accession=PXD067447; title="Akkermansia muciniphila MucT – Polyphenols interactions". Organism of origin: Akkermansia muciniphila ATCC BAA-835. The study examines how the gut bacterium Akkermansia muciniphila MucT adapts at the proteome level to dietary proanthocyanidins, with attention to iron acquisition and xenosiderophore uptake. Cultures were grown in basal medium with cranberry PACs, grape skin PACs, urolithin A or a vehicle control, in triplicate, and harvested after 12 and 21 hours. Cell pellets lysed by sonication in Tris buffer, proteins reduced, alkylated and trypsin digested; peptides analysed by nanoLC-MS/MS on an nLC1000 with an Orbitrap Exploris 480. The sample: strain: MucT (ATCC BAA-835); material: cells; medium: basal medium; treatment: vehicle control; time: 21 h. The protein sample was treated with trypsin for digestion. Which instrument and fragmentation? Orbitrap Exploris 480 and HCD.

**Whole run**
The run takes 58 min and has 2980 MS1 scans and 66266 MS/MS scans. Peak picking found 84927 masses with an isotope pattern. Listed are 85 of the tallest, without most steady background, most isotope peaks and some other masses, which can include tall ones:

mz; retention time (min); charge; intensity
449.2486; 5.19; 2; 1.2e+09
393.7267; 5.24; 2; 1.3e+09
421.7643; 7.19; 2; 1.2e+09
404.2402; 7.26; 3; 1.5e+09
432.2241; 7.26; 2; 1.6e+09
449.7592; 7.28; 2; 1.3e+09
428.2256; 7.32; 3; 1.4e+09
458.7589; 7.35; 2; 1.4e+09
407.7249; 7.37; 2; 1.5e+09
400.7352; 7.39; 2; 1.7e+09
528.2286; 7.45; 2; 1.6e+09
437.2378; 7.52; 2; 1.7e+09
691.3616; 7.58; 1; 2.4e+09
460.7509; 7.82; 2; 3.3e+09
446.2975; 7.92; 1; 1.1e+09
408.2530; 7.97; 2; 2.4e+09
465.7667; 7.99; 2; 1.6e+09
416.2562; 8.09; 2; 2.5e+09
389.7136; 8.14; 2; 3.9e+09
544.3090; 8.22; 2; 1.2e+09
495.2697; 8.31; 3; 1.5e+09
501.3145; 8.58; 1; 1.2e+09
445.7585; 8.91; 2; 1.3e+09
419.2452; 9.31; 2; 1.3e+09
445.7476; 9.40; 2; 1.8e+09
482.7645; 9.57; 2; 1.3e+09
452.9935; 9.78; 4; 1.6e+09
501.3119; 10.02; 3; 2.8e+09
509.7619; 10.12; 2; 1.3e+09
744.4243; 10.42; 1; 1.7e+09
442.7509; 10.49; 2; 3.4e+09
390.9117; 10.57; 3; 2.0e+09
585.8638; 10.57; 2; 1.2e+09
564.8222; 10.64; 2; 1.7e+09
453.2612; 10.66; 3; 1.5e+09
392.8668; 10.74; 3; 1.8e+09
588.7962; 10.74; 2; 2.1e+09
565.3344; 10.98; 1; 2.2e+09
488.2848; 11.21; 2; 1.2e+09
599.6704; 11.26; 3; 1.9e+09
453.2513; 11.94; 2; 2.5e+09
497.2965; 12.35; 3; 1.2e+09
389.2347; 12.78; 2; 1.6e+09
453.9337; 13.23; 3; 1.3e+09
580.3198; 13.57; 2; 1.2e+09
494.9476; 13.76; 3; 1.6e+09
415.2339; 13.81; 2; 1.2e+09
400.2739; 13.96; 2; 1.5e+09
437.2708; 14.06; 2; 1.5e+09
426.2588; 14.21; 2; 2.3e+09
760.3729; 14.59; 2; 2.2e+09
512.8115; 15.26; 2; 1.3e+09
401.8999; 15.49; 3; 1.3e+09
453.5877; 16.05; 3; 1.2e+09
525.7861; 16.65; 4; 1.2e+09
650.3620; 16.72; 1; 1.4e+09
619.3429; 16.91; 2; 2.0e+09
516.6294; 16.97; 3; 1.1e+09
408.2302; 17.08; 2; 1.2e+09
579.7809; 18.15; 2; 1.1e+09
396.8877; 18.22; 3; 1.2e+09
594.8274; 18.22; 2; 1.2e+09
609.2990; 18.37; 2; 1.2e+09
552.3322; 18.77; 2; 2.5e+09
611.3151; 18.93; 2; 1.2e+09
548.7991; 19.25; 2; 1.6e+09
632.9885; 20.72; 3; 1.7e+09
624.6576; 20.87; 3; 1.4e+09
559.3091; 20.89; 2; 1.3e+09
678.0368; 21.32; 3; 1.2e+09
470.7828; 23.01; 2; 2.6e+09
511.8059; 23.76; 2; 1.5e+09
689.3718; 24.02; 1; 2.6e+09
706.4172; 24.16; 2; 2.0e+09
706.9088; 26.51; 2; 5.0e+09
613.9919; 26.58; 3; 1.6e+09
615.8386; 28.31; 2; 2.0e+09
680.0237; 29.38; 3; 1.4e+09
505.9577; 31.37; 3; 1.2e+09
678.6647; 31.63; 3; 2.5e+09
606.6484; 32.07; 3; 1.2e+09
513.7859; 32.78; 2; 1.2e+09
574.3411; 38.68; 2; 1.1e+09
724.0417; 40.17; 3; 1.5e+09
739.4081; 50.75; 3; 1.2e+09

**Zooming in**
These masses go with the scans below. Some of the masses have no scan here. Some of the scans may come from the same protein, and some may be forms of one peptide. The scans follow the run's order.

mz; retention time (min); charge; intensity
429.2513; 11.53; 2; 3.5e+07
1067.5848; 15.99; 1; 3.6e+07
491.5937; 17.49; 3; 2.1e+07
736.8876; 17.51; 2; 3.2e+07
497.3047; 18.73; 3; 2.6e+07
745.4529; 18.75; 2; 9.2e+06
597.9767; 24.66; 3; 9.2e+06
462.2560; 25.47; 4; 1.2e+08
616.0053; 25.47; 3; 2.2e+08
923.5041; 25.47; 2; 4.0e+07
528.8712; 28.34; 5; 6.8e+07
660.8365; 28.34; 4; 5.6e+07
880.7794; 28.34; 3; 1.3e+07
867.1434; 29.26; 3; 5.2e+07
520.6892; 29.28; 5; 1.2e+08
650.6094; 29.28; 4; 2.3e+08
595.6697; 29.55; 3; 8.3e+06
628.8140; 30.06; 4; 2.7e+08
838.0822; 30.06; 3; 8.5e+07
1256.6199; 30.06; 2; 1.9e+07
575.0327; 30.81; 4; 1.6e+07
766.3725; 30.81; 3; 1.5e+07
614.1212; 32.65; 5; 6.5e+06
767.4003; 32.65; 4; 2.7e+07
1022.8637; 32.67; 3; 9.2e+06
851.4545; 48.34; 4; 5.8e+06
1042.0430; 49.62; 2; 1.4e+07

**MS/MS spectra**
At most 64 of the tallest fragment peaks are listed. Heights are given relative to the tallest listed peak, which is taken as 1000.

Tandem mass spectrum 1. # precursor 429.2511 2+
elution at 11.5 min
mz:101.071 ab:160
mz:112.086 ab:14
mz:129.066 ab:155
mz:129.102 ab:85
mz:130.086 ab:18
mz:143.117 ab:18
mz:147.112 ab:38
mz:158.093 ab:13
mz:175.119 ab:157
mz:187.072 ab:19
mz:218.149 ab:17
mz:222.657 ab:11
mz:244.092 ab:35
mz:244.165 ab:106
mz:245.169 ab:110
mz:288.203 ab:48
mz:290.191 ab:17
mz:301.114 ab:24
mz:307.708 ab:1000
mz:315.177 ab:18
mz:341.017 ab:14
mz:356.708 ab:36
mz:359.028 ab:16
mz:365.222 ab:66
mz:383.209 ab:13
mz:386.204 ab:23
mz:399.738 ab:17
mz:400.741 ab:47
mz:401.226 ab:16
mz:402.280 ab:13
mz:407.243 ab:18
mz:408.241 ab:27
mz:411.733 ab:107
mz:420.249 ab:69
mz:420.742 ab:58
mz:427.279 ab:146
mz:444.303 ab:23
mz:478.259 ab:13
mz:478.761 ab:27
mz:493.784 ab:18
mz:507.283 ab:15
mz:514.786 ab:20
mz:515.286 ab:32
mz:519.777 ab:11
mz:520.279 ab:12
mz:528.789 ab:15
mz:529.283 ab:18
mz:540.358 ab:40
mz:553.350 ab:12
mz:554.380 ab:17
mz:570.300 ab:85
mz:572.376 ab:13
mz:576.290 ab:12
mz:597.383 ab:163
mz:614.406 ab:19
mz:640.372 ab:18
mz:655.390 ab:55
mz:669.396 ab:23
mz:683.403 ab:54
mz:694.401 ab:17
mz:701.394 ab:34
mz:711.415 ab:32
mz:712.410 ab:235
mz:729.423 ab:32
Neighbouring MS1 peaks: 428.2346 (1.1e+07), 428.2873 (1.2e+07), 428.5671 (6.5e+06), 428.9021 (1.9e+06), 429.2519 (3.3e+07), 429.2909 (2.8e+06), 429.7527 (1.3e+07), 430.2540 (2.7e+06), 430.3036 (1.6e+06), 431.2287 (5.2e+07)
Rank 1: GADGIRIR (prob. 0.99)
Protein: Small ribosomal subunit protein uS3 (rpsC, B2UMT3)
Fragment matches:
307.708,y5^2
712.410,y6-17
597.383,y5-17
101.071,a2
175.119,y1
129.066,b2
427.279,y3-17
570.300,b6
420.249,precursor-18^2
365.222,y6^2
420.742,precursor-17^2
288.203,y2
400.741,y7^2
540.358,y4-17
356.708,y6-17^2
244.092,b3
301.114,b4
444.303,y3
614.406,y5
187.072,int. AD
112.086,imm R-17
158.093,y1-17

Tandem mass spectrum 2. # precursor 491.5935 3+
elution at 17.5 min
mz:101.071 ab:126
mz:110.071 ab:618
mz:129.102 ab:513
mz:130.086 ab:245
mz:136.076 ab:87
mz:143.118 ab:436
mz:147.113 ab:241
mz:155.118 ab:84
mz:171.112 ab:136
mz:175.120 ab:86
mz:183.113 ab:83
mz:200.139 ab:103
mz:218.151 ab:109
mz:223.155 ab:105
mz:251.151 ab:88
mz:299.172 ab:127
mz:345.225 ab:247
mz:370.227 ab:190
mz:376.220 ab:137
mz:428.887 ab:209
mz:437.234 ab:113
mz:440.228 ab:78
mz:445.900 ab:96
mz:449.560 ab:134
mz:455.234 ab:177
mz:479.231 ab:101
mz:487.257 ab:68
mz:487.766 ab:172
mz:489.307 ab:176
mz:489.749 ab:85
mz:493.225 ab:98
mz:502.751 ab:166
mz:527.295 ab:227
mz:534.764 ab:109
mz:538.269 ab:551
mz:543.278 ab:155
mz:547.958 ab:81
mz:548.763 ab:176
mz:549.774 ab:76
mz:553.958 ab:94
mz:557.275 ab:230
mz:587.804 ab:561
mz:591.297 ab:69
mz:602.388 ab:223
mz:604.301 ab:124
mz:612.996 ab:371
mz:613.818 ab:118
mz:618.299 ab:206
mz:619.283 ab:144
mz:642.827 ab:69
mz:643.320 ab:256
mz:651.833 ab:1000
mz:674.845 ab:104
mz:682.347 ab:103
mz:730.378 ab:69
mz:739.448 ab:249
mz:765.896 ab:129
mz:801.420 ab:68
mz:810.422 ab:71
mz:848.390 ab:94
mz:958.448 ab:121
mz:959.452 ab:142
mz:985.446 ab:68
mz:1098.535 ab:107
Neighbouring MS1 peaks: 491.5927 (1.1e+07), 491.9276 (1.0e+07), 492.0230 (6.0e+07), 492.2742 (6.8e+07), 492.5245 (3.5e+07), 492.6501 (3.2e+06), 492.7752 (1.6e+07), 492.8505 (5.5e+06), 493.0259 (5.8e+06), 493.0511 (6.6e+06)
Rank 1: AVQVAMERGADGIR (prob. 0.99)
Protein: Small ribosomal subunit protein uS3 (rpsC, B2UMT3)
Fragment matches:
651.833,y12^2
587.804,y11^2
538.269,y10^2
143.118,a2
643.320,y12-17^2
345.225,y3
502.751,y9^2
171.112,b2
299.172,b3
101.071,imm Q
437.234,y8^2
175.120,y1
642.827,y12-18^2
Likely co-fragmented peptide: KAADGRDVYHIHIISAAK, charge 4, m/z 492.03; its peaks: y1 147.113, b2 200.139, y2 218.151, y4 376.220, y5 489.307, y6 602.388, y7 739.448

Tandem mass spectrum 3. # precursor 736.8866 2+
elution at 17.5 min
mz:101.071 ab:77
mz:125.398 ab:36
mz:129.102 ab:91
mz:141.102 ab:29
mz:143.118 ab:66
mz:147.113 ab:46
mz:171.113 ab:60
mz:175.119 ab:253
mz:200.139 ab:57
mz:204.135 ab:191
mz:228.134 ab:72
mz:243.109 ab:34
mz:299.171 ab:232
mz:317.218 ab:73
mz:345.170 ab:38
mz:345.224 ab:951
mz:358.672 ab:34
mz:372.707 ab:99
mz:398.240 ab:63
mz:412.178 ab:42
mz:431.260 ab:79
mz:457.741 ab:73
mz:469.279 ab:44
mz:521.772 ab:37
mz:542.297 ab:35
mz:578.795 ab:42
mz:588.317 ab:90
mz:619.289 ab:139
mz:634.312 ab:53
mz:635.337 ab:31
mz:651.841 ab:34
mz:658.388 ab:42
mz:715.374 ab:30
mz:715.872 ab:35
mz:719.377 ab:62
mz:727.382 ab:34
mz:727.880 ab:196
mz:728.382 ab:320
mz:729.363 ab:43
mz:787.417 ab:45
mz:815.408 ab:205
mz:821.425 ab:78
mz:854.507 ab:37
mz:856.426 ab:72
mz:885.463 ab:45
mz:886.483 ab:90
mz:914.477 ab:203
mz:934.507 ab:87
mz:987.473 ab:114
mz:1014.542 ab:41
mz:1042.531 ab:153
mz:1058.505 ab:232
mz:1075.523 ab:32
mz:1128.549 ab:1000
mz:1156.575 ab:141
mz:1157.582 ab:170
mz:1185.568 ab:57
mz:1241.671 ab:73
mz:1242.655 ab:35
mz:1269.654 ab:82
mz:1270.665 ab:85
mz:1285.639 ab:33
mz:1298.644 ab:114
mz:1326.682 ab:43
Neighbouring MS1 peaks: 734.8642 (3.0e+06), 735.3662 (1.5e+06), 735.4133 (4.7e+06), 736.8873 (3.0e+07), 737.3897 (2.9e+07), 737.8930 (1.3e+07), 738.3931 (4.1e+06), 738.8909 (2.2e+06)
Same neutral mass as scan 2, in a different charge state and at about the same time. Shared peaks include that scan's b2, b3, y1, y3 and y12^2.
Rank 1: AVQVAMERGADGIR (prob. 0.99)
Protein: Small ribosomal subunit protein uS3 (rpsC, B2UMT3)
Fragment matches:
1128.549,b11
345.224,y3
728.382,precursor-17^2
175.119,y1
299.171,b3
1058.505,y10-17
727.880,precursor-18^2
1157.582,y11-17
1156.575,y11-18
987.473,y9-17
1298.644,b13
372.707,y7^2
588.317,y6
1270.665,a13
101.071,imm Q
856.426,y8-17
228.134,int. VQ
143.118,a2
398.240,b4
171.113,b2
1185.568,b12
200.139,int. VQ-28
885.463,b8
469.279,b5
729.363,b7
578.795,y11-18^2
727.382,y7-17
651.841,y12^2
1285.639,y12-17
1075.523,y10
Likely co-fragmented peptide: RMTTEPVVQNLGK, charge 2, m/z 736.90; its peaks: y1 147.113, y2 204.135, y3 317.218, y4 431.260, b5 619.289, y6 658.388, b7 815.408, y8 854.507, b8 914.477, b9 1042.531, b11 1269.654, b12 1326.682

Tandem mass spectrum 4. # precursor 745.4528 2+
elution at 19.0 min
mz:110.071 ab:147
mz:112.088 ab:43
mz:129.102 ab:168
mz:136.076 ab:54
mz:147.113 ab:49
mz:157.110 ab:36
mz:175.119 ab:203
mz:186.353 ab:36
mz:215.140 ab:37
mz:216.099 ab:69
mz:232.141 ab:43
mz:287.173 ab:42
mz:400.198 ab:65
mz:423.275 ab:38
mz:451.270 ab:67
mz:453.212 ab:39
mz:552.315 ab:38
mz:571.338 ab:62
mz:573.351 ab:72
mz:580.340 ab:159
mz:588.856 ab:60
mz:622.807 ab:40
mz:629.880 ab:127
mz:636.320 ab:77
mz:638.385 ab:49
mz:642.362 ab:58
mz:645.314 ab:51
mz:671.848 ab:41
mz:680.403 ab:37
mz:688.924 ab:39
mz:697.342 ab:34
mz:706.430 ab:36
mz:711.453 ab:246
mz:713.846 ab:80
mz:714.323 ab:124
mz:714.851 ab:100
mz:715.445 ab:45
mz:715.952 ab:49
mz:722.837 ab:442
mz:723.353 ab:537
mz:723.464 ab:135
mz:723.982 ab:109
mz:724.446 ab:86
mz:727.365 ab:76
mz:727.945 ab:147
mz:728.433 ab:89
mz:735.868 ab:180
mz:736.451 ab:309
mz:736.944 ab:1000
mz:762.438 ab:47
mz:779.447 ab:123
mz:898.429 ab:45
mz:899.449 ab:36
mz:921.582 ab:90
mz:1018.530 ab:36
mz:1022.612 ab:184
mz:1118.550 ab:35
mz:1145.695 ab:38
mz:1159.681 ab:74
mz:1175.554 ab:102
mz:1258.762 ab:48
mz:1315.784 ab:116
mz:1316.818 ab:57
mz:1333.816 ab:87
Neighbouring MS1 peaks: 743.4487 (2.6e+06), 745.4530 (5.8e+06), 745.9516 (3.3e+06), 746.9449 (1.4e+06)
Rank 1: ITVHTARPGLVIGR (prob. 0.99)
Protein: Small ribosomal subunit protein uS3 (rpsC, B2UMT3)
Fragment matches:
736.944,precursor-17^2
736.451,precursor-18^2
711.453,y7
175.119,y1
1022.612,y10-17
580.340,y11-17^2
110.071,imm H
629.880,b12^2
779.447,b7
1315.784,b13
1159.681,y11-17
573.351,b11^2
451.270,b4
588.856,y11^2
638.385,y12^2
1258.762,b12
762.438,b7-17
112.088,imm R-17
232.141,y2
552.315,b5
1145.695,b11
423.275,a4
680.403,y13-17^2
215.140,b2
157.110,y1-18

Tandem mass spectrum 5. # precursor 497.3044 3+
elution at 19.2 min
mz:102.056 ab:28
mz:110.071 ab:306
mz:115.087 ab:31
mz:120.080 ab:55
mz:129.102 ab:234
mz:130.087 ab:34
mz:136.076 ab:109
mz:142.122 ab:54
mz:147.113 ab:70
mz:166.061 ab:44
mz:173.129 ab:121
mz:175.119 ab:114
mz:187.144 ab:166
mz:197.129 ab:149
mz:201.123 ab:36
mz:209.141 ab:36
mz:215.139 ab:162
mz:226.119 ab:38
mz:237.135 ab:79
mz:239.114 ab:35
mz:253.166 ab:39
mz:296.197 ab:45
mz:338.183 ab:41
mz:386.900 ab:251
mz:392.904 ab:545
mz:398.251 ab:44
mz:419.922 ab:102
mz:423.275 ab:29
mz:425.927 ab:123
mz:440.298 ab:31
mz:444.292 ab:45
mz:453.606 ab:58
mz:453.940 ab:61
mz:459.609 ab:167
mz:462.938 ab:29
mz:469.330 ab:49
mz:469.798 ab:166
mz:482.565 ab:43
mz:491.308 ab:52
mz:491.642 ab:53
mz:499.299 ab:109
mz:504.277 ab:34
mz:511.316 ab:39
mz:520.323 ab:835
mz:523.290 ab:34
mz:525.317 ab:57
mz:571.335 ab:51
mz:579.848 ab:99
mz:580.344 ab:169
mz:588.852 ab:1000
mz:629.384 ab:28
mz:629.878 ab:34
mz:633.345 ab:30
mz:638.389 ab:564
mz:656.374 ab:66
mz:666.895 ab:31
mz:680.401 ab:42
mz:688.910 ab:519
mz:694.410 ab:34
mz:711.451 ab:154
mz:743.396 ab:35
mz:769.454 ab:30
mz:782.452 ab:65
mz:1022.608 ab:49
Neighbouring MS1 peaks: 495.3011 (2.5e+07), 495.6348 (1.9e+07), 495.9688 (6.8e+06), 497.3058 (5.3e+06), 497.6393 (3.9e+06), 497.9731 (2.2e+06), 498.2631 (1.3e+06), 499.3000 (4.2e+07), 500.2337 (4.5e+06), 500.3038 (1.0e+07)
Same neutral mass as scan 4, at another charge and at about the same time. Shared peaks include scan 4's b2, y1, y7, y11^2 and y12^2.
Rank 1: ITVHTARPGLVIGR (prob. 0.99)
Protein: Small ribosomal subunit protein uS3 (rpsC, B2UMT3)
Fragment matches:
588.852,y11^2
520.323,y10^2
638.389,y12^2
392.904,y11^3
688.910,y13^2
110.071,imm H
580.344,y11-17^2
459.609,y13^3
187.144,a2
469.798,y9^2
215.139,b2
711.451,y7
197.129,b2-18
425.927,y12^3
173.129,int. TV-28
175.119,y1
579.848,y11-18^2
237.135,int. VH
1022.608,y10-17
444.292,y4
296.197,b3-18
680.401,y13-17^2
338.183,int. TVH
511.316,y10-18^2
201.123,int. TV
209.141,int. VH-28
239.114,int. HT
629.384,y12-18^2

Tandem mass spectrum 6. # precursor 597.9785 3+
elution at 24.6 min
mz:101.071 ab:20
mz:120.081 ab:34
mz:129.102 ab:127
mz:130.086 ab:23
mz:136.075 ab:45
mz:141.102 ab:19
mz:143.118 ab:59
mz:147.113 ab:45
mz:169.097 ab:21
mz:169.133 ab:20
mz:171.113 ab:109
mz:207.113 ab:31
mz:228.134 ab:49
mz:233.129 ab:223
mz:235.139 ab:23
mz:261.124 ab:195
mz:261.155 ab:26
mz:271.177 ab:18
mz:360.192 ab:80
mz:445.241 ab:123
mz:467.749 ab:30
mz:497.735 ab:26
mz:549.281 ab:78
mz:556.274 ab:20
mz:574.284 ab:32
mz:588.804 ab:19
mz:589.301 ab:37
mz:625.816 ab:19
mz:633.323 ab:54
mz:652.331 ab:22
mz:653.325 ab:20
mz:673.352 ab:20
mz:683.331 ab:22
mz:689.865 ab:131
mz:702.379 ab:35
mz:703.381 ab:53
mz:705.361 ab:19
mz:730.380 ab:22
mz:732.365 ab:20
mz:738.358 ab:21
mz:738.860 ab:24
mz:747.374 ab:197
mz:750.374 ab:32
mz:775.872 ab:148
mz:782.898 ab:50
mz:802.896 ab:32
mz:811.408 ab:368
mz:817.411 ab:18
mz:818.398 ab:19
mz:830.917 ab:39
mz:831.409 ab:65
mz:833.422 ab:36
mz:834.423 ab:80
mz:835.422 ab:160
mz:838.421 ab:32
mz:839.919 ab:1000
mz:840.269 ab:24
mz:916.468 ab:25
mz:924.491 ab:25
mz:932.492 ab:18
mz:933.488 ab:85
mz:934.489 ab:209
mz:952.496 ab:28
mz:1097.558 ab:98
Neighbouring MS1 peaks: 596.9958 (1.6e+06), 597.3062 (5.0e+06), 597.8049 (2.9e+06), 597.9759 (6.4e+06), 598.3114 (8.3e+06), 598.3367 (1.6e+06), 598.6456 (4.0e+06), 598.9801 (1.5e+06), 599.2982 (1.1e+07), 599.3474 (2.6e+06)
Rank 1: LGGADIARAEWYREGK (prob. 0.99)
Protein: Small ribosomal subunit protein uS3 (rpsC, B2UMT3)
Fragment matches:
839.919,y15^2
811.408,y14^2
747.374,y12^2
689.865,y11^2
129.102,y1-18
171.113,b2
831.409,y15-17^2
143.118,a2
633.323,y10^2
782.898,y13^2
228.134,b3
136.075,imm Y
147.113,y1
830.917,y15-18^2
802.896,y14-17^2
838.421,y6
738.860,y12-17^2
130.086,y1-17
730.380,b13^2
588.804,y9-18^2

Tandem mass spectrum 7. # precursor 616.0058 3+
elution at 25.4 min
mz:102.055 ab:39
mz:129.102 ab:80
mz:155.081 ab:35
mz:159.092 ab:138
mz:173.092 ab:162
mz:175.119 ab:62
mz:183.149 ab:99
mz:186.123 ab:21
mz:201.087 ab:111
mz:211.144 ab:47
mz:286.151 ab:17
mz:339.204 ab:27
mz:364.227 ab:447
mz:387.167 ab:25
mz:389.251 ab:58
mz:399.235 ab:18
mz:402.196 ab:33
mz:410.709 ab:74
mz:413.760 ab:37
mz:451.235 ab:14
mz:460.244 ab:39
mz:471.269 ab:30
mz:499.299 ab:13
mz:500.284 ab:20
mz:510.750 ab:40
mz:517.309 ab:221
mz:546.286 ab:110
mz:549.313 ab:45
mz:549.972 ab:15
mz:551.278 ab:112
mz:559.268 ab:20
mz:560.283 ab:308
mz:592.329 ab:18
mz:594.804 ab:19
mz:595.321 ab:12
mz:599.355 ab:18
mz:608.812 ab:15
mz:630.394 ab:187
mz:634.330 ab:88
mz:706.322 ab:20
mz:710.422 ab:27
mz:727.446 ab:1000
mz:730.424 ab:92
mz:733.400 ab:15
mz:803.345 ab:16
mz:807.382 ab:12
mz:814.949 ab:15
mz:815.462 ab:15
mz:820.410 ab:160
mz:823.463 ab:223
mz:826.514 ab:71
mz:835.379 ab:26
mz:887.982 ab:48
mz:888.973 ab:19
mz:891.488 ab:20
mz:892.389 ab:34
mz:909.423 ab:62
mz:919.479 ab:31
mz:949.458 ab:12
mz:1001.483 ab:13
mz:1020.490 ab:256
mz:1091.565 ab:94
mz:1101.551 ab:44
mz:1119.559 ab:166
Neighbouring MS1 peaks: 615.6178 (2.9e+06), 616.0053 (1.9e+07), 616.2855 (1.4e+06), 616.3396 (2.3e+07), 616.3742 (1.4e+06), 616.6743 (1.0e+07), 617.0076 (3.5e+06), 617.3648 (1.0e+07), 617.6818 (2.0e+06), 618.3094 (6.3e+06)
Rank 1: AEWYREGKVPLQTLR (prob. 0.99)
Protein: Small ribosomal subunit protein uS3 (rpsC, B2UMT3)
Fragment matches:
727.446,y6
364.227,y6^2
560.283,b9^2
1020.490,b8
823.463,y13^2
517.309,y4
630.394,y5
1119.559,b9
173.092,a2
159.092,imm W
551.278,b9-18^2
201.087,b2
183.149,int. PL-28
1091.565,a9
730.424,y12^2
826.514,y7
175.119,y1
389.251,y3
887.982,y14^2
211.144,int. PL
549.313,y13^3
1101.551,b9-18
510.750,b8^2
102.055,imm E
413.760,y7^2
892.389,b7
471.269,int. REGK
710.422,y6-17
339.204,int. PLQ
835.379,b6
387.167,b3
186.123,y3-18^2
500.284,y4-17
592.329,y14^3
286.151,int. RE
814.949,y13-17^2
608.812,b10^2
499.299,y4-18
807.382,a6

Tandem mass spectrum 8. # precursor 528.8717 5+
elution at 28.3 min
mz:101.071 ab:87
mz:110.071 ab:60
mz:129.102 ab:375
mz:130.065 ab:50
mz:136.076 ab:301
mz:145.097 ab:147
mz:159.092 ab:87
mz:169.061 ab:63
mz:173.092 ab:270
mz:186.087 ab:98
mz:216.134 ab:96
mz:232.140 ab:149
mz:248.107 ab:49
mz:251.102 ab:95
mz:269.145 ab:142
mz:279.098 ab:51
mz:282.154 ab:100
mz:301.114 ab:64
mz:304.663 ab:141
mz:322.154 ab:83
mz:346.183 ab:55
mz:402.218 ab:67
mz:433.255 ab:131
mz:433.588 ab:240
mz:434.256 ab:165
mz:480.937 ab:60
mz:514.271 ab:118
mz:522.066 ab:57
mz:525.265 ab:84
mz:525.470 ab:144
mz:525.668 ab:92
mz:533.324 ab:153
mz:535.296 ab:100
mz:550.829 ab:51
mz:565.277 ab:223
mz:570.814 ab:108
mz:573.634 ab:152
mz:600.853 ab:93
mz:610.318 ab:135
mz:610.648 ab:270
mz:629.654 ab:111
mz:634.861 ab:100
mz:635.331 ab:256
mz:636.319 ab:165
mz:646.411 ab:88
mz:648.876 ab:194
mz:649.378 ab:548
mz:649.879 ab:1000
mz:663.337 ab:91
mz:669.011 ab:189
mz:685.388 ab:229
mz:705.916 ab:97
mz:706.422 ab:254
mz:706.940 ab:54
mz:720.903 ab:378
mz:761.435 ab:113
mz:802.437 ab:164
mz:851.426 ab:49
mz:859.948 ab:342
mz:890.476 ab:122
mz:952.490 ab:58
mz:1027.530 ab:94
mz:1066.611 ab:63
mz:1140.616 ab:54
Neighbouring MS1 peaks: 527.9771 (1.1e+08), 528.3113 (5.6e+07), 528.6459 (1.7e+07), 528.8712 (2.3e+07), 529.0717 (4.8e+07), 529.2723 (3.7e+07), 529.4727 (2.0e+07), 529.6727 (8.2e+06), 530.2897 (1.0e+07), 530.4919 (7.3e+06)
Rank 1: SKWYATGQDYATKLHEDLVMRK (prob. 0.99)
Protein: Small ribosomal subunit protein uS3 (rpsC, B2UMT3)
Fragment matches:
720.903,y12^2
129.102,y1-18
859.948,y14^2
136.076,imm Y
173.092,int. AT
635.331,y16^3
685.388,y11^2
565.277,b4
669.011,y17^3
434.256,y3
636.319,b5
802.437,y13^2
533.324,y4
573.634,y14^3
145.097,int. AT-28
525.470,precursor-17^5
890.476,y7
514.271,y8^2
761.435,y6
570.814,y9^2
535.296,y13^3
634.861,y10^2
186.087,int. GQ
216.134,b2
251.102,int. DY-28
1027.530,y8
525.668,precursor-17^5 isotope
646.411,y5
159.092,imm W
101.071,imm Q
525.265,precursor-18^5
402.218,b3
301.114,int. GQD
110.071,imm H
480.937,y12^3
952.490,y16^2
1140.616,y9
279.098,int. DY
851.426,y14-17^2

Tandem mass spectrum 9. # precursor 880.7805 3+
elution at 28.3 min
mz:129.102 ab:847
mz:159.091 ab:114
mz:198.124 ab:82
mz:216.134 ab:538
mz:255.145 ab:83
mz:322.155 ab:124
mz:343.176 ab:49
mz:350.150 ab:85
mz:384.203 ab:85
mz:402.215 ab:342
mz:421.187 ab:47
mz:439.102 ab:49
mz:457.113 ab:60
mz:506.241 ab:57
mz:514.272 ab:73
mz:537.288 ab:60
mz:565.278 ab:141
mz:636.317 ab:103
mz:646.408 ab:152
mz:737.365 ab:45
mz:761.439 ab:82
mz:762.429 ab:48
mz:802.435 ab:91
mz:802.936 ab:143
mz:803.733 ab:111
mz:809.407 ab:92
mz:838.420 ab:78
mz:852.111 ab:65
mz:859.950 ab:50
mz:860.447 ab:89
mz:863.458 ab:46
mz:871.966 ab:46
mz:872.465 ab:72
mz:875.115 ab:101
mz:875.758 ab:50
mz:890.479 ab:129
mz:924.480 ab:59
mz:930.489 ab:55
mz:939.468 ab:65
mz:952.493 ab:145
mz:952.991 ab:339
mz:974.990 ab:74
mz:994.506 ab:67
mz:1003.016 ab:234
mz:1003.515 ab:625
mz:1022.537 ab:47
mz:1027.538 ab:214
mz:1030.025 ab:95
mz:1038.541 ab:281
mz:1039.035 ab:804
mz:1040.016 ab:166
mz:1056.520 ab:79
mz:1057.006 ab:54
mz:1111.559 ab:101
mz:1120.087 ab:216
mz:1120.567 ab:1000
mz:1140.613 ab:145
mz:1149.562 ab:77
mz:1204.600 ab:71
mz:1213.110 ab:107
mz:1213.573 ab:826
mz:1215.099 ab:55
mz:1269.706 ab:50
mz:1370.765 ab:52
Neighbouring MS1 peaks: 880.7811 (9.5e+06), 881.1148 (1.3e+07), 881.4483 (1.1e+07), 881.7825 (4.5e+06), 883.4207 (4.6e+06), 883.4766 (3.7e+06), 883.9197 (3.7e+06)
Same neutral mass as scan 8, in a different charge state and at about the same time. Shared peaks include scan 8's y6, y7, y8, y8^2, y9, y13^2, y14^2 and y16^2.
Rank 1: SKWYATGQDYATKLHEDLVMRK (prob. 0.99)
Protein: Small ribosomal subunit protein uS3 (rpsC, B2UMT3)
Fragment matches:
129.102,y1-18
216.134,b2
402.215,b3
1038.541,y18^2
1003.016,y17^2
1027.538,y8
646.408,y5
1140.613,y9
952.493,y16^2
802.936,y13^2 isotope
565.278,b4
890.479,y7
159.091,imm W
1213.110,y20^2
636.317,b5
1111.559,y19-17^2
1030.025,y18-17^2
802.435,y13^2
860.447,y14^2 isotope
384.203,b3-18
198.124,b2-18
761.439,y6
514.272,y8^2
872.465,y7-18
1204.600,y20-17^2
994.506,y17-17^2
859.950,y14^2
421.187,int. WYA
737.365,b6

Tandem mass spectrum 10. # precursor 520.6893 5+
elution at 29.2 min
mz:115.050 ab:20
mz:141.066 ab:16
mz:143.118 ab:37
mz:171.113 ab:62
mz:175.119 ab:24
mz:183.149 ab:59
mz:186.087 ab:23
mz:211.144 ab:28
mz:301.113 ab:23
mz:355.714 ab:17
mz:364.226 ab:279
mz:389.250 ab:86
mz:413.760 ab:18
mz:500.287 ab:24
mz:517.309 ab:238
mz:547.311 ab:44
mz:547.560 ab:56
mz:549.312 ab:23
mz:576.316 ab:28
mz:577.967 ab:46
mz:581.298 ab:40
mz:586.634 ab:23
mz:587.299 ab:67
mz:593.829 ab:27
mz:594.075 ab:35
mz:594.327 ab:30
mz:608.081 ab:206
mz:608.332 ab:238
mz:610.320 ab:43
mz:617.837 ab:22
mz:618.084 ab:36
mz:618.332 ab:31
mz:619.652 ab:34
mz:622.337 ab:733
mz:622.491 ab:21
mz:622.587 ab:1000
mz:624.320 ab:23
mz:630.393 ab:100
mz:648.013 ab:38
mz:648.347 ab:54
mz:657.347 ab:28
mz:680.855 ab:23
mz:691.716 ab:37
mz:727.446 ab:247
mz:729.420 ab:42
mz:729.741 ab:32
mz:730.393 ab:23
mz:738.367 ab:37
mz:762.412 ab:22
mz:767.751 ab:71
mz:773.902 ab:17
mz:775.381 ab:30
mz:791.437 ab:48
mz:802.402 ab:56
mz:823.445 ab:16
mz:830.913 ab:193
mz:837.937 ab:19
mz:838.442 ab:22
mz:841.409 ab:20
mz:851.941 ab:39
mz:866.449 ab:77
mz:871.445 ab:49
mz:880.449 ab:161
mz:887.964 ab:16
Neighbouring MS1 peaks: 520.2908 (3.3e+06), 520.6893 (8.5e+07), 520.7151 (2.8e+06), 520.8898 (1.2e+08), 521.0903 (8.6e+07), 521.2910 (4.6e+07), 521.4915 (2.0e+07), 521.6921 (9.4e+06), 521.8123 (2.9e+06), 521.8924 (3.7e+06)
Compared with scan 7, this peptide measures about 753.41 Da heavier. The peaks in common include that scan's y1, y3, y4, y5, y6, y6^2, y7^2 and y13^3.
Rank 1: LGGADIARAEWYREGKVPLQTLR (prob. 0.99)
Protein: Small ribosomal subunit protein uS3 (rpsC, B2UMT3)
Fragment matches:
364.226,y6^2
727.446,y6
517.309,y4
630.393,y5
389.250,y3
767.751,y19^3
171.113,b2
791.437,y20^3
143.118,a2
691.716,y17^3
657.347,b18^3
175.119,y1
500.287,y4-17
301.113,int. GGAD
186.087,int. GGA
549.312,y13^3
413.760,y7^2
355.714,y6-17^2

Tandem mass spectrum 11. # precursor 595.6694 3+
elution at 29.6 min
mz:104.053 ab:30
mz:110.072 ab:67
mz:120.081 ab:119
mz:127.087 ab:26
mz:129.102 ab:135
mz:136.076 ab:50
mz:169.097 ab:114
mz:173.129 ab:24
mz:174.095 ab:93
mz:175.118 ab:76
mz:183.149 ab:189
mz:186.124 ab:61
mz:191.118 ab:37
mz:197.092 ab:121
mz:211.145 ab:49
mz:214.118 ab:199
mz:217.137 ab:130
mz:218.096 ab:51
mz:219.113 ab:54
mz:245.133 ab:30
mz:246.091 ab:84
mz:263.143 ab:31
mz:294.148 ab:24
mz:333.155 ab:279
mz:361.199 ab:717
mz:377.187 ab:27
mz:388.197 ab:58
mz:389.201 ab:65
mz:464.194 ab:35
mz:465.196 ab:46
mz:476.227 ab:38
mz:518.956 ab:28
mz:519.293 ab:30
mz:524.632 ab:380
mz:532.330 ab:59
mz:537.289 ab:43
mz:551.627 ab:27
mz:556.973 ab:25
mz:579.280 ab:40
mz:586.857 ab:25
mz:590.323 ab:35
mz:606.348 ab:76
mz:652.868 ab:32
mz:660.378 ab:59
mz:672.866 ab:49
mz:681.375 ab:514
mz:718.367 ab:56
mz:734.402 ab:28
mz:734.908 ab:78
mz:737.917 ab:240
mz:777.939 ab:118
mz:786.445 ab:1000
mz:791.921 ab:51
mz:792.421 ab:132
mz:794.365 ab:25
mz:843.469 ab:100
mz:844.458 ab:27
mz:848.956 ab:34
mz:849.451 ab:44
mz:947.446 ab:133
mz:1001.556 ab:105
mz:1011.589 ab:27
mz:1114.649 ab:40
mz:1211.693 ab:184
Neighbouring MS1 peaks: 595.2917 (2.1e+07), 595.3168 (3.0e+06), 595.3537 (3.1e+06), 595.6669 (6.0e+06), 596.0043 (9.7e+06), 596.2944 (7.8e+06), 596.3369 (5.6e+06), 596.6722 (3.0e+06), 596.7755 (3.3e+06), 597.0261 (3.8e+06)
Rank 1: VNPIGFRLAVNKDWR (prob. 0.99)
Protein: Small ribosomal subunit protein uS3 (rpsC, B2UMT3)
Fragment matches:
786.445,y13^2
361.199,y2
681.375,y11^2
524.632,y13^3
737.917,y12^2
214.118,b2
183.149,int. PI-28
197.092,b2-17
120.081,imm F
777.939,y13-17^2
1001.556,y8
843.469,y14^2
175.118,y1
186.124,a2
718.367,y5
672.866,y11-17^2
211.145,int. PI
476.227,y3
652.868,y10^2
294.148,b3-17

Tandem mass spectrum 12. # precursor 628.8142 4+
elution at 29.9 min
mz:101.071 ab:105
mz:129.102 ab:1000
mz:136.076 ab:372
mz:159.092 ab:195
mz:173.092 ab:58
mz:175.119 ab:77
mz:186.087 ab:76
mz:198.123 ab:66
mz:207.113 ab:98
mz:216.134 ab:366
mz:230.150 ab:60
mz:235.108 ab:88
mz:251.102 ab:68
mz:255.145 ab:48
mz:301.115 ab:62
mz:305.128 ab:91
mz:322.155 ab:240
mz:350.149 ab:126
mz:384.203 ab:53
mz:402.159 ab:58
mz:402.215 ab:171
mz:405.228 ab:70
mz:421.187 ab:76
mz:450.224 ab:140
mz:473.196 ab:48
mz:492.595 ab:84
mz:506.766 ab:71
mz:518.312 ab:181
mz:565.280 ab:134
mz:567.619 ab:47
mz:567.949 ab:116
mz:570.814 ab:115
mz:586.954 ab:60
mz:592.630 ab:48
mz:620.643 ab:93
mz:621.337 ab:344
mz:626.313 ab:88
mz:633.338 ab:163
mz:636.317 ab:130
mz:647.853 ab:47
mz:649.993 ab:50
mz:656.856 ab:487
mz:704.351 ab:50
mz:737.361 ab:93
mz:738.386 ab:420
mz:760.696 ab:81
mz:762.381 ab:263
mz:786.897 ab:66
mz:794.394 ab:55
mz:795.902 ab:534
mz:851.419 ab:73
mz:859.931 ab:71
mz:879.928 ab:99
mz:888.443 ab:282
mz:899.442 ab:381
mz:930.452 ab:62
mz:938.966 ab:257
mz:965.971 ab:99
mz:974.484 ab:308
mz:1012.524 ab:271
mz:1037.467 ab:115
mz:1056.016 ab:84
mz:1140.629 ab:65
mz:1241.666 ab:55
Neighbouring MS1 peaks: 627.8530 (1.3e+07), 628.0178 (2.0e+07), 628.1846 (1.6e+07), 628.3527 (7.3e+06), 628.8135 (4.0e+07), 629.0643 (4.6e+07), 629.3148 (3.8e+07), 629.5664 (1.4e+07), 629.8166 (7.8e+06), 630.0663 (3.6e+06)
Compared with scan 9, the neutral mass is about 128.09 Da lighter. Shared peaks include scan 9's b2, b3, b4, b5 and b6. Shifted by that mass, divided by the ion's charge: that scan's y5 to 518.312 (y4 here), y6 to 633.338 (y5 here), y7 to 762.381 (y6 here), y8 to 899.442 (y7 here), y8^2 to 450.224 (y7^2 here).
Rank 1: SKWYATGQDYATKLHEDLVMR (prob. 0.99)
Protein: Small ribosomal subunit protein uS3 (rpsC, B2UMT3)
Fragment matches:
795.902,y13^2
656.856,y11^2
738.386,y12^2
899.442,y7
136.076,imm Y
216.134,b2
621.337,y10^2
974.484,y17^2
888.443,y15^2
1012.524,y8
762.381,y6
938.966,y16^2
322.155,int. WY-28
159.092,imm W
518.312,y4
402.215,b3
633.338,y5
450.224,y7^2
565.280,b4
636.317,b5
350.149,int. WY
1037.467,b9
570.814,y9^2
101.071,imm Q
879.928,y15-17^2
965.971,y17-17^2
207.113,int. YA-28
737.361,b6
235.108,int. YA
626.313,y16^3
492.595,y12^3
1056.016,y18^2
175.119,y1
186.087,int. GQ
421.187,int. WYA
851.419,y14-17^2
859.931,y14^2
506.766,y8^2
405.228,y3
198.123,b2-18
786.897,y13-18^2
1140.629,y9
930.452,y16-17^2
301.115,int. GQD
230.150,int. TK
402.159,int. TGQD
173.092,int. AT
1241.666,y10
384.203,b3-18
649.993,y17^3
704.351,y18^3
592.630,y15^3
647.853,y11-18^2

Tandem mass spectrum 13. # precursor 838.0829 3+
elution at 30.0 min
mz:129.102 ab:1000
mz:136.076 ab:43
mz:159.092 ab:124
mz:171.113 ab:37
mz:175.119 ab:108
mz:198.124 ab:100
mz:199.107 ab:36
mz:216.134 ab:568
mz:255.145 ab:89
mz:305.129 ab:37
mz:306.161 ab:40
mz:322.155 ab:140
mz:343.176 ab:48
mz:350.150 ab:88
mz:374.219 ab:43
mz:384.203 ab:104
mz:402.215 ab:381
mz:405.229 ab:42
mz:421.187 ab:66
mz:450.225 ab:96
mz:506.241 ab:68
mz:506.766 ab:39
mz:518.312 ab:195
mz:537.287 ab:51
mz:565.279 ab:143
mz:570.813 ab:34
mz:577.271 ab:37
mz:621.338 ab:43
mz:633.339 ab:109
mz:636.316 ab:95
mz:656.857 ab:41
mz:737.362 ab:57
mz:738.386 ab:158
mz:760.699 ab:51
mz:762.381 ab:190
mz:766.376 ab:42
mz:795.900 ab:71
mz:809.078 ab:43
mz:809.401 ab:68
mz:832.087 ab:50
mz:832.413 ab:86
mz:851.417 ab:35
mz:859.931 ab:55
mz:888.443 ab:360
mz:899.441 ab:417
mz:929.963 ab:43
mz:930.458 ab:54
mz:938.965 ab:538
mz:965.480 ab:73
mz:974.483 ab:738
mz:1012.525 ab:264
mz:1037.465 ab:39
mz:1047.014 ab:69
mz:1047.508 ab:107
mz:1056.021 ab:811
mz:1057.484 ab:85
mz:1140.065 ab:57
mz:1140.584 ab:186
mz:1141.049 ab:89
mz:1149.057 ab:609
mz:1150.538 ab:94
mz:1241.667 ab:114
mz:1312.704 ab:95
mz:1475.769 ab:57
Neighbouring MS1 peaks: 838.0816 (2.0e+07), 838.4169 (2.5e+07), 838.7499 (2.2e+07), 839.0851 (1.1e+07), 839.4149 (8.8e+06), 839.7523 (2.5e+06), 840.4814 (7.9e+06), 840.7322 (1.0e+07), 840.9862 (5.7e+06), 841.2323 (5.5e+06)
Same neutral mass as scan 12, in a different charge state and at about the same time. Shared peaks include scan 12's y11^2, y12^2, y13^2, y14^2, y15^2, y16^2, y17^2 and y18^2.
Rank 1: SKWYATGQDYATKLHEDLVMR (prob. 0.99)
Protein: Small ribosomal subunit protein uS3 (rpsC, B2UMT3)
Fragment matches:
1056.021,y18^2
974.483,y17^2
1149.057,y19^2
216.134,b2
938.965,y16^2
899.441,y7
402.215,b3
888.443,y15^2
1012.525,y8
518.312,y4
762.381,y6
738.386,y12^2
565.279,b4
322.155,int. WY-28
159.092,imm W
1241.667,y10
633.339,y5
175.119,y1
1047.508,y18-17^2
384.203,b3-18
198.124,b2-18
450.225,y7^2
636.316,b5
1312.704,y11
350.150,int. WY
832.413,precursor-17^3
965.480,y17-18^2
795.900,y13^2
1047.014,y18-18^2
421.187,int. WYA
1475.769,y12
737.362,b6
859.931,y14^2
930.458,y16-17^2
621.338,y10^2
136.076,imm Y
374.219,a3
929.963,y16-18^2
766.376,y19^3
405.229,y3
656.857,y11^2
306.161,y2
506.766,y8^2
1037.465,b9
199.107,b2-17
851.417,y14-17^2
570.813,y9^2

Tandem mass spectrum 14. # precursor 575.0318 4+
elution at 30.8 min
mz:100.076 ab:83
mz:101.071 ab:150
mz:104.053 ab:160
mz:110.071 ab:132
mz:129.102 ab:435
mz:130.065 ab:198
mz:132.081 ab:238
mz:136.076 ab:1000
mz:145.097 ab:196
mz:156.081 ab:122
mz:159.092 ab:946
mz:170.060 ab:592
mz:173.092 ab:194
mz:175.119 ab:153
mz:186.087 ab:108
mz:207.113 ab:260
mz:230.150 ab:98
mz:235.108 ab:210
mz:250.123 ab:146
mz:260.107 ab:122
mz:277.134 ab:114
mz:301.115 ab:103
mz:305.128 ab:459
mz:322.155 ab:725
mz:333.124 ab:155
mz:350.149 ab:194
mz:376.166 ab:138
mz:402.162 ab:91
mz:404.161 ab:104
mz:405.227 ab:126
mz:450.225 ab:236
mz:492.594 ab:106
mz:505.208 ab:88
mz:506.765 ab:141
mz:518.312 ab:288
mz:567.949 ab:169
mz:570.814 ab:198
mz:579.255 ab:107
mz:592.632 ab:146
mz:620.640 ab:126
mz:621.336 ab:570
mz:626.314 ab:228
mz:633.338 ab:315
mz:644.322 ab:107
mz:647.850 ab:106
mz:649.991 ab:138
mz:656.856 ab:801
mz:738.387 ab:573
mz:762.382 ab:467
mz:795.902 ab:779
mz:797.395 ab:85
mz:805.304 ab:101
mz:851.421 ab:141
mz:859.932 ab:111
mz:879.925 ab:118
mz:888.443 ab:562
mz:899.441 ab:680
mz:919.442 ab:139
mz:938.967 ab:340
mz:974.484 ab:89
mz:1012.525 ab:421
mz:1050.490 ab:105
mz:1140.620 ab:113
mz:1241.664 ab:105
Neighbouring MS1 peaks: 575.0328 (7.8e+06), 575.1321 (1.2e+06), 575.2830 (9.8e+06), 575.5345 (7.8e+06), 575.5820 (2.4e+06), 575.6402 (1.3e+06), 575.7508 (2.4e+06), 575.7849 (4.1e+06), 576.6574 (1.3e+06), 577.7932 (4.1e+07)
Against scan 13, this peptide measures about 215.13 Da lighter. Recurring here: scan 13's y10^2, y11^2, y12^2, y13^2, y14^2, y15^2, y16^2 and y17^2. Moved by the same mass: scan 13's b4 to 350.149 (b2 here).
Rank 1: WYATGQDYATKLHEDLVMR (prob. 0.99)
Protein: Small ribosomal subunit protein uS3 (rpsC, B2UMT3)
Fragment matches:
136.076,imm Y
159.092,imm W
656.856,y11^2
795.902,y13^2
322.155,a2
899.441,y7
738.387,y12^2
621.336,y10^2
888.443,y15^2
762.382,y6
1012.525,y8
938.967,y16^2
633.338,y5
518.312,y4
207.113,int. YA-28
450.225,y7^2
626.314,y16^3
235.108,int. YA
570.814,y9^2
145.097,int. AT-28
173.092,int. AT
350.149,b2
104.053,imm M
175.119,y1
101.071,imm Q
592.632,y15^3
851.421,y14-17^2
506.765,y8^2
649.991,y17^3
110.071,imm H
405.227,y3
879.925,y15-17^2
1140.620,y9
859.932,y14^2
186.087,int. GQ
579.255,b5
647.850,y11-18^2
492.594,y12^3
1241.664,y10
301.115,int. GQD
230.150,int. TK
402.162,int. TGQD
974.484,y17^2

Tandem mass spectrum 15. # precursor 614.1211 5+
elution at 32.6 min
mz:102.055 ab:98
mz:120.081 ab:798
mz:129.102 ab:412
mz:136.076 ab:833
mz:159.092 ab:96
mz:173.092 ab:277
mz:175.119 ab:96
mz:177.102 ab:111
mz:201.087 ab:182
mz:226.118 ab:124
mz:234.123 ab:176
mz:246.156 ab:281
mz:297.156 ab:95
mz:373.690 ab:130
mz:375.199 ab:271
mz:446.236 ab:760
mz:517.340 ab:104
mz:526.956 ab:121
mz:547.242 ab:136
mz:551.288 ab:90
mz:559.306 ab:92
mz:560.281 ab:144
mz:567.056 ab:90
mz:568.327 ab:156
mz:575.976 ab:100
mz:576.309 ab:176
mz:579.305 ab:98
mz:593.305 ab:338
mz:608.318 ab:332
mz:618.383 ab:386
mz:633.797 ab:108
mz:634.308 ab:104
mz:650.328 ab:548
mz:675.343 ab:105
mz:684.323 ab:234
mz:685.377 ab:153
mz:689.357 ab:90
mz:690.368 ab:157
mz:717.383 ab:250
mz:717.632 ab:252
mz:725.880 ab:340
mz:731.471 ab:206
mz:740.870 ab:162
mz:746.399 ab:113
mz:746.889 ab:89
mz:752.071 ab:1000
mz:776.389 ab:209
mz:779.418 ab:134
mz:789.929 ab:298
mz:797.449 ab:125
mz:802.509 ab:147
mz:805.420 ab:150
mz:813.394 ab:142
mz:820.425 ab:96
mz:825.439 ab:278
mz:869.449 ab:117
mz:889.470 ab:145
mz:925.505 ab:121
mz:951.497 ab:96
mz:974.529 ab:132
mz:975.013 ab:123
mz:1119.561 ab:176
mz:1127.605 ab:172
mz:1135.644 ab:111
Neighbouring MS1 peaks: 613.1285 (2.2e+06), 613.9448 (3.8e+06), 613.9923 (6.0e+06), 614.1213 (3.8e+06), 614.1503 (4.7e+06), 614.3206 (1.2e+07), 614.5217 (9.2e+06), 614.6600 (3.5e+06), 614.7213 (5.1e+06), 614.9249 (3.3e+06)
Compared with scan 7, the neutral mass is about 1220.57 Da heavier. The peaks in common include that scan's b2, b9, b9^2 and y1.
Rank 1: AEWYREGKVPLQTLRTPIDYGFAEAR (prob. 0.90)
Protein: Small ribosomal subunit protein uS3 (rpsC, B2UMT3)
Fragment matches:
752.071,b19^3
136.076,imm Y
120.081,imm F
446.236,y4
650.328,y6
593.305,y5
246.156,y2
825.439,b21^3
173.092,a2
375.199,y3
201.087,b2
1119.561,b9
1127.605,b19^2
805.420,y14^2
560.281,b9^2
813.394,y7
869.449,y15^2
102.055,imm E
159.092,imm W
175.119,y1
297.156,y5^2
Likely co-fragmented peptide: NFKAEVYVLTKEEGGR, charge 3, m/z 613.99; its peaks: y6 675.343, b6 689.357, y7 776.389, y8 889.470, b8 951.497

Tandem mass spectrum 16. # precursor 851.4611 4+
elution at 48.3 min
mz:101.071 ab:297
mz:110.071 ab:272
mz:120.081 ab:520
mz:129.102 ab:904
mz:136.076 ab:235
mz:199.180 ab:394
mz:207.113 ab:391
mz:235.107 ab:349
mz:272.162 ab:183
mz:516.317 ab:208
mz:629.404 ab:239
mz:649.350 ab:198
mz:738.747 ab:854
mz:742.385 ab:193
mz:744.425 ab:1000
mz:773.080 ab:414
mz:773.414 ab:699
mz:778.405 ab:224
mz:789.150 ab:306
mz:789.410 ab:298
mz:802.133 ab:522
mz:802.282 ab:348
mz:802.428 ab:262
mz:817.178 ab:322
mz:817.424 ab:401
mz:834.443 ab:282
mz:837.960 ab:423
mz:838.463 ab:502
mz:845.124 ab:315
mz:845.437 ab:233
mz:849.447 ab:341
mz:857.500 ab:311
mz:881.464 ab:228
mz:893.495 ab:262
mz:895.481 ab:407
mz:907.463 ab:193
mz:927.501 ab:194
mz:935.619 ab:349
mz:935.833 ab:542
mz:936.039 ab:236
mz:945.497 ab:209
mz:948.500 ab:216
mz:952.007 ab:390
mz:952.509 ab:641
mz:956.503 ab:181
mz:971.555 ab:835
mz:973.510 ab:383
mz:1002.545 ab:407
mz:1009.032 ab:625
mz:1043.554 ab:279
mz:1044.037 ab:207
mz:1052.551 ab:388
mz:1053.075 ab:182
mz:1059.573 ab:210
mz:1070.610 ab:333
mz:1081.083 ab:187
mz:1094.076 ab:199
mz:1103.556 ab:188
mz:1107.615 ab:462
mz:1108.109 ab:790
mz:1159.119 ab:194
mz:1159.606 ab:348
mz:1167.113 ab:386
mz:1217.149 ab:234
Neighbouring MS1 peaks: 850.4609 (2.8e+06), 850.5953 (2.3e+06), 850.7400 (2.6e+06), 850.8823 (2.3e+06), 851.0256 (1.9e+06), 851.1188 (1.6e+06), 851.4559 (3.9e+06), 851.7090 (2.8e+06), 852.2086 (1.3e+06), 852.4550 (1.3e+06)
Rank 1: KGEEIEKIRQYLQGLCGASTQVNIDIVEIR (prob. 0.90)
Protein: Small ribosomal subunit protein uS3 (rpsC, B2UMT3)
Fragment matches:
744.425,y6
971.555,y8
1009.032,b18^2
1052.551,b19^2
1167.113,b21^2
973.510,b17^2
849.447,b23^3
1070.610,y9
857.500,y7
101.071,imm Q
1043.554,b19-18^2
893.495,b15^2
629.404,y5
136.076,imm Y
778.405,b21^3
516.317,y4
1044.037,b19-17^2
1094.076,b20-18^2
649.350,b17^3
927.501,b8

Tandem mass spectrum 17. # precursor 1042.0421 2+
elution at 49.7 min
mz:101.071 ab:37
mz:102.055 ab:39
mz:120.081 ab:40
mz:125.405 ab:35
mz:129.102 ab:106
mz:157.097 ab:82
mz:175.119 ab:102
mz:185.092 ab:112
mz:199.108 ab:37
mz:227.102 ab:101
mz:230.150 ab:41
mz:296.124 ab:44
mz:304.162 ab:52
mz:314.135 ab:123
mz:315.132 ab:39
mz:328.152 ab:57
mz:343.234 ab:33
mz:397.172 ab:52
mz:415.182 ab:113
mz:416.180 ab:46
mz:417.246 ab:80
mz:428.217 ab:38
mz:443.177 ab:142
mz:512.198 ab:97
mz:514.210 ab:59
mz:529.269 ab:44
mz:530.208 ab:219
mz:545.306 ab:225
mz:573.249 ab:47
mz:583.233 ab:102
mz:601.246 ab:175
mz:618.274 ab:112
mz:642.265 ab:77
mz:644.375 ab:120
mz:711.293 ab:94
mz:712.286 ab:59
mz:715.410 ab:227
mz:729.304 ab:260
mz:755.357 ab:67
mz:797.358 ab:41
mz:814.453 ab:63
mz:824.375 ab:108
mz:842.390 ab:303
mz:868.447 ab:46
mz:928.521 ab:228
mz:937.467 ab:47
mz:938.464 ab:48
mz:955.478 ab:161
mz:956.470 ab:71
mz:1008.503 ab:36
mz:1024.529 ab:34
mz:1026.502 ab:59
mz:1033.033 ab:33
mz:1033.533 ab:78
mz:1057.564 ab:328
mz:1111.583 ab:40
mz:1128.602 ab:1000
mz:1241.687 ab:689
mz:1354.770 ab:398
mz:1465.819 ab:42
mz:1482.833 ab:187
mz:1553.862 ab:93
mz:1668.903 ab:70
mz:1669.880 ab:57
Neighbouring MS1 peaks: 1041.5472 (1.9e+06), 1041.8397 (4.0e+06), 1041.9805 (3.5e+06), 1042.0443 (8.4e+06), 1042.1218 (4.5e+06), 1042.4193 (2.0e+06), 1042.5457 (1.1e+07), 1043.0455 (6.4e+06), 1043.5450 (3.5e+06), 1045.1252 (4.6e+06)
Rank 1: SPETDAQLIAENVAVQLER (prob. 0.99)
Protein: Small ribosomal subunit protein uS3 (rpsC, B2UMT3)
Fragment matches:
1128.602,y10
1241.687,y11
1354.770,y12
1057.564,y9
842.390,b8
729.304,b7
928.521,y8
715.410,y6
545.306,y4
530.208,b5
1482.833,y13
601.246,b6
955.478,b9
443.177,int. PETD
314.135,b3
644.375,y5
415.182,b4
185.092,b2
824.375,b8-18
583.233,b6-18
175.119,y1
227.102,int. PE
512.198,b5-18
711.293,b7-18
1553.862,y14
157.097,a2
417.246,y3
1033.533,precursor-17^2
1668.903,y15
1026.502,b10
328.152,int. PET
397.172,b4-18
304.162,y2
938.464,b9-18 isotope
573.249,a6
937.467,b9-18
416.180,int. TDAQ
296.124,b3-18
1111.583,y10-17
102.055,imm E
315.132,int. DAQ
428.217,int. DAQL
199.108,int. PE-28
101.071,imm Q
1008.503,b10-18
1033.033,precursor-18^2

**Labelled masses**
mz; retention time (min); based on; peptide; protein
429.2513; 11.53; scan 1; GADGIRIR; rpsC
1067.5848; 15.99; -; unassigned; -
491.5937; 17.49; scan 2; AVQVAMERGADGIR; rpsC
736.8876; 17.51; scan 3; AVQVAMERGADGIR; rpsC
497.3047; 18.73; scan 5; ITVHTARPGLVIGR; rpsC
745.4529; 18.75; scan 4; ITVHTARPGLVIGR; rpsC
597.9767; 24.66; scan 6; LGGADIARAEWYREGK; rpsC
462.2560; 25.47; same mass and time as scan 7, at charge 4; AEWYREGKVPLQTLR; rpsC
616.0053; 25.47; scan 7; AEWYREGKVPLQTLR; rpsC
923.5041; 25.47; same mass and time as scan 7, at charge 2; AEWYREGKVPLQTLR; rpsC
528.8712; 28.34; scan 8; SKWYATGQDYATKLHEDLVMRK; rpsC
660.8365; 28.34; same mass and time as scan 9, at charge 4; SKWYATGQDYATKLHEDLVMRK; rpsC
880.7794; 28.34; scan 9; SKWYATGQDYATKLHEDLVMRK; rpsC
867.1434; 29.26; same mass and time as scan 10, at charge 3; LGGADIARAEWYREGKVPLQTLR; rpsC
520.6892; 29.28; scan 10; LGGADIARAEWYREGKVPLQTLR; rpsC
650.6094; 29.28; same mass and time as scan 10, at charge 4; LGGADIARAEWYREGKVPLQTLR; rpsC
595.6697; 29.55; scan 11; VNPIGFRLAVNKDWR; rpsC
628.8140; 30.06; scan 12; SKWYATGQDYATKLHEDLVMR; rpsC
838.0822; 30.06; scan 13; SKWYATGQDYATKLHEDLVMR; rpsC
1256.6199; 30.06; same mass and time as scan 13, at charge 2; SKWYATGQDYATKLHEDLVMR; rpsC
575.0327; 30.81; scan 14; WYATGQDYATKLHEDLVMR; rpsC
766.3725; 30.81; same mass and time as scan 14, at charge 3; WYATGQDYATKLHEDLVMR; rpsC
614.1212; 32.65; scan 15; AEWYREGKVPLQTLRTPIDYGFAEAR; rpsC
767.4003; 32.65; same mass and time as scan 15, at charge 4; AEWYREGKVPLQTLRTPIDYGFAEAR; rpsC
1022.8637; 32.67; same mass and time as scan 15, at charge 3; AEWYREGKVPLQTLRTPIDYGFAEAR; rpsC
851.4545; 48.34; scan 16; KGEEIEKIRQYLQGLCGASTQVNIDIVEIR; rpsC
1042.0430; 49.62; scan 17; SPETDAQLIAENVAVQLER; rpsC

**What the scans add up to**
- Scans 1, 2, 3, 4, 5, 6, 7, 8, 9, 10, 11, 12, 13, 14, 15, 16 and 17: 13 peptides of Small ribosomal subunit protein uS3 (rpsC, B2UMT3). These scans cover residues 5-41, 66-128, 139-154 and 159-192 of its 229 residues.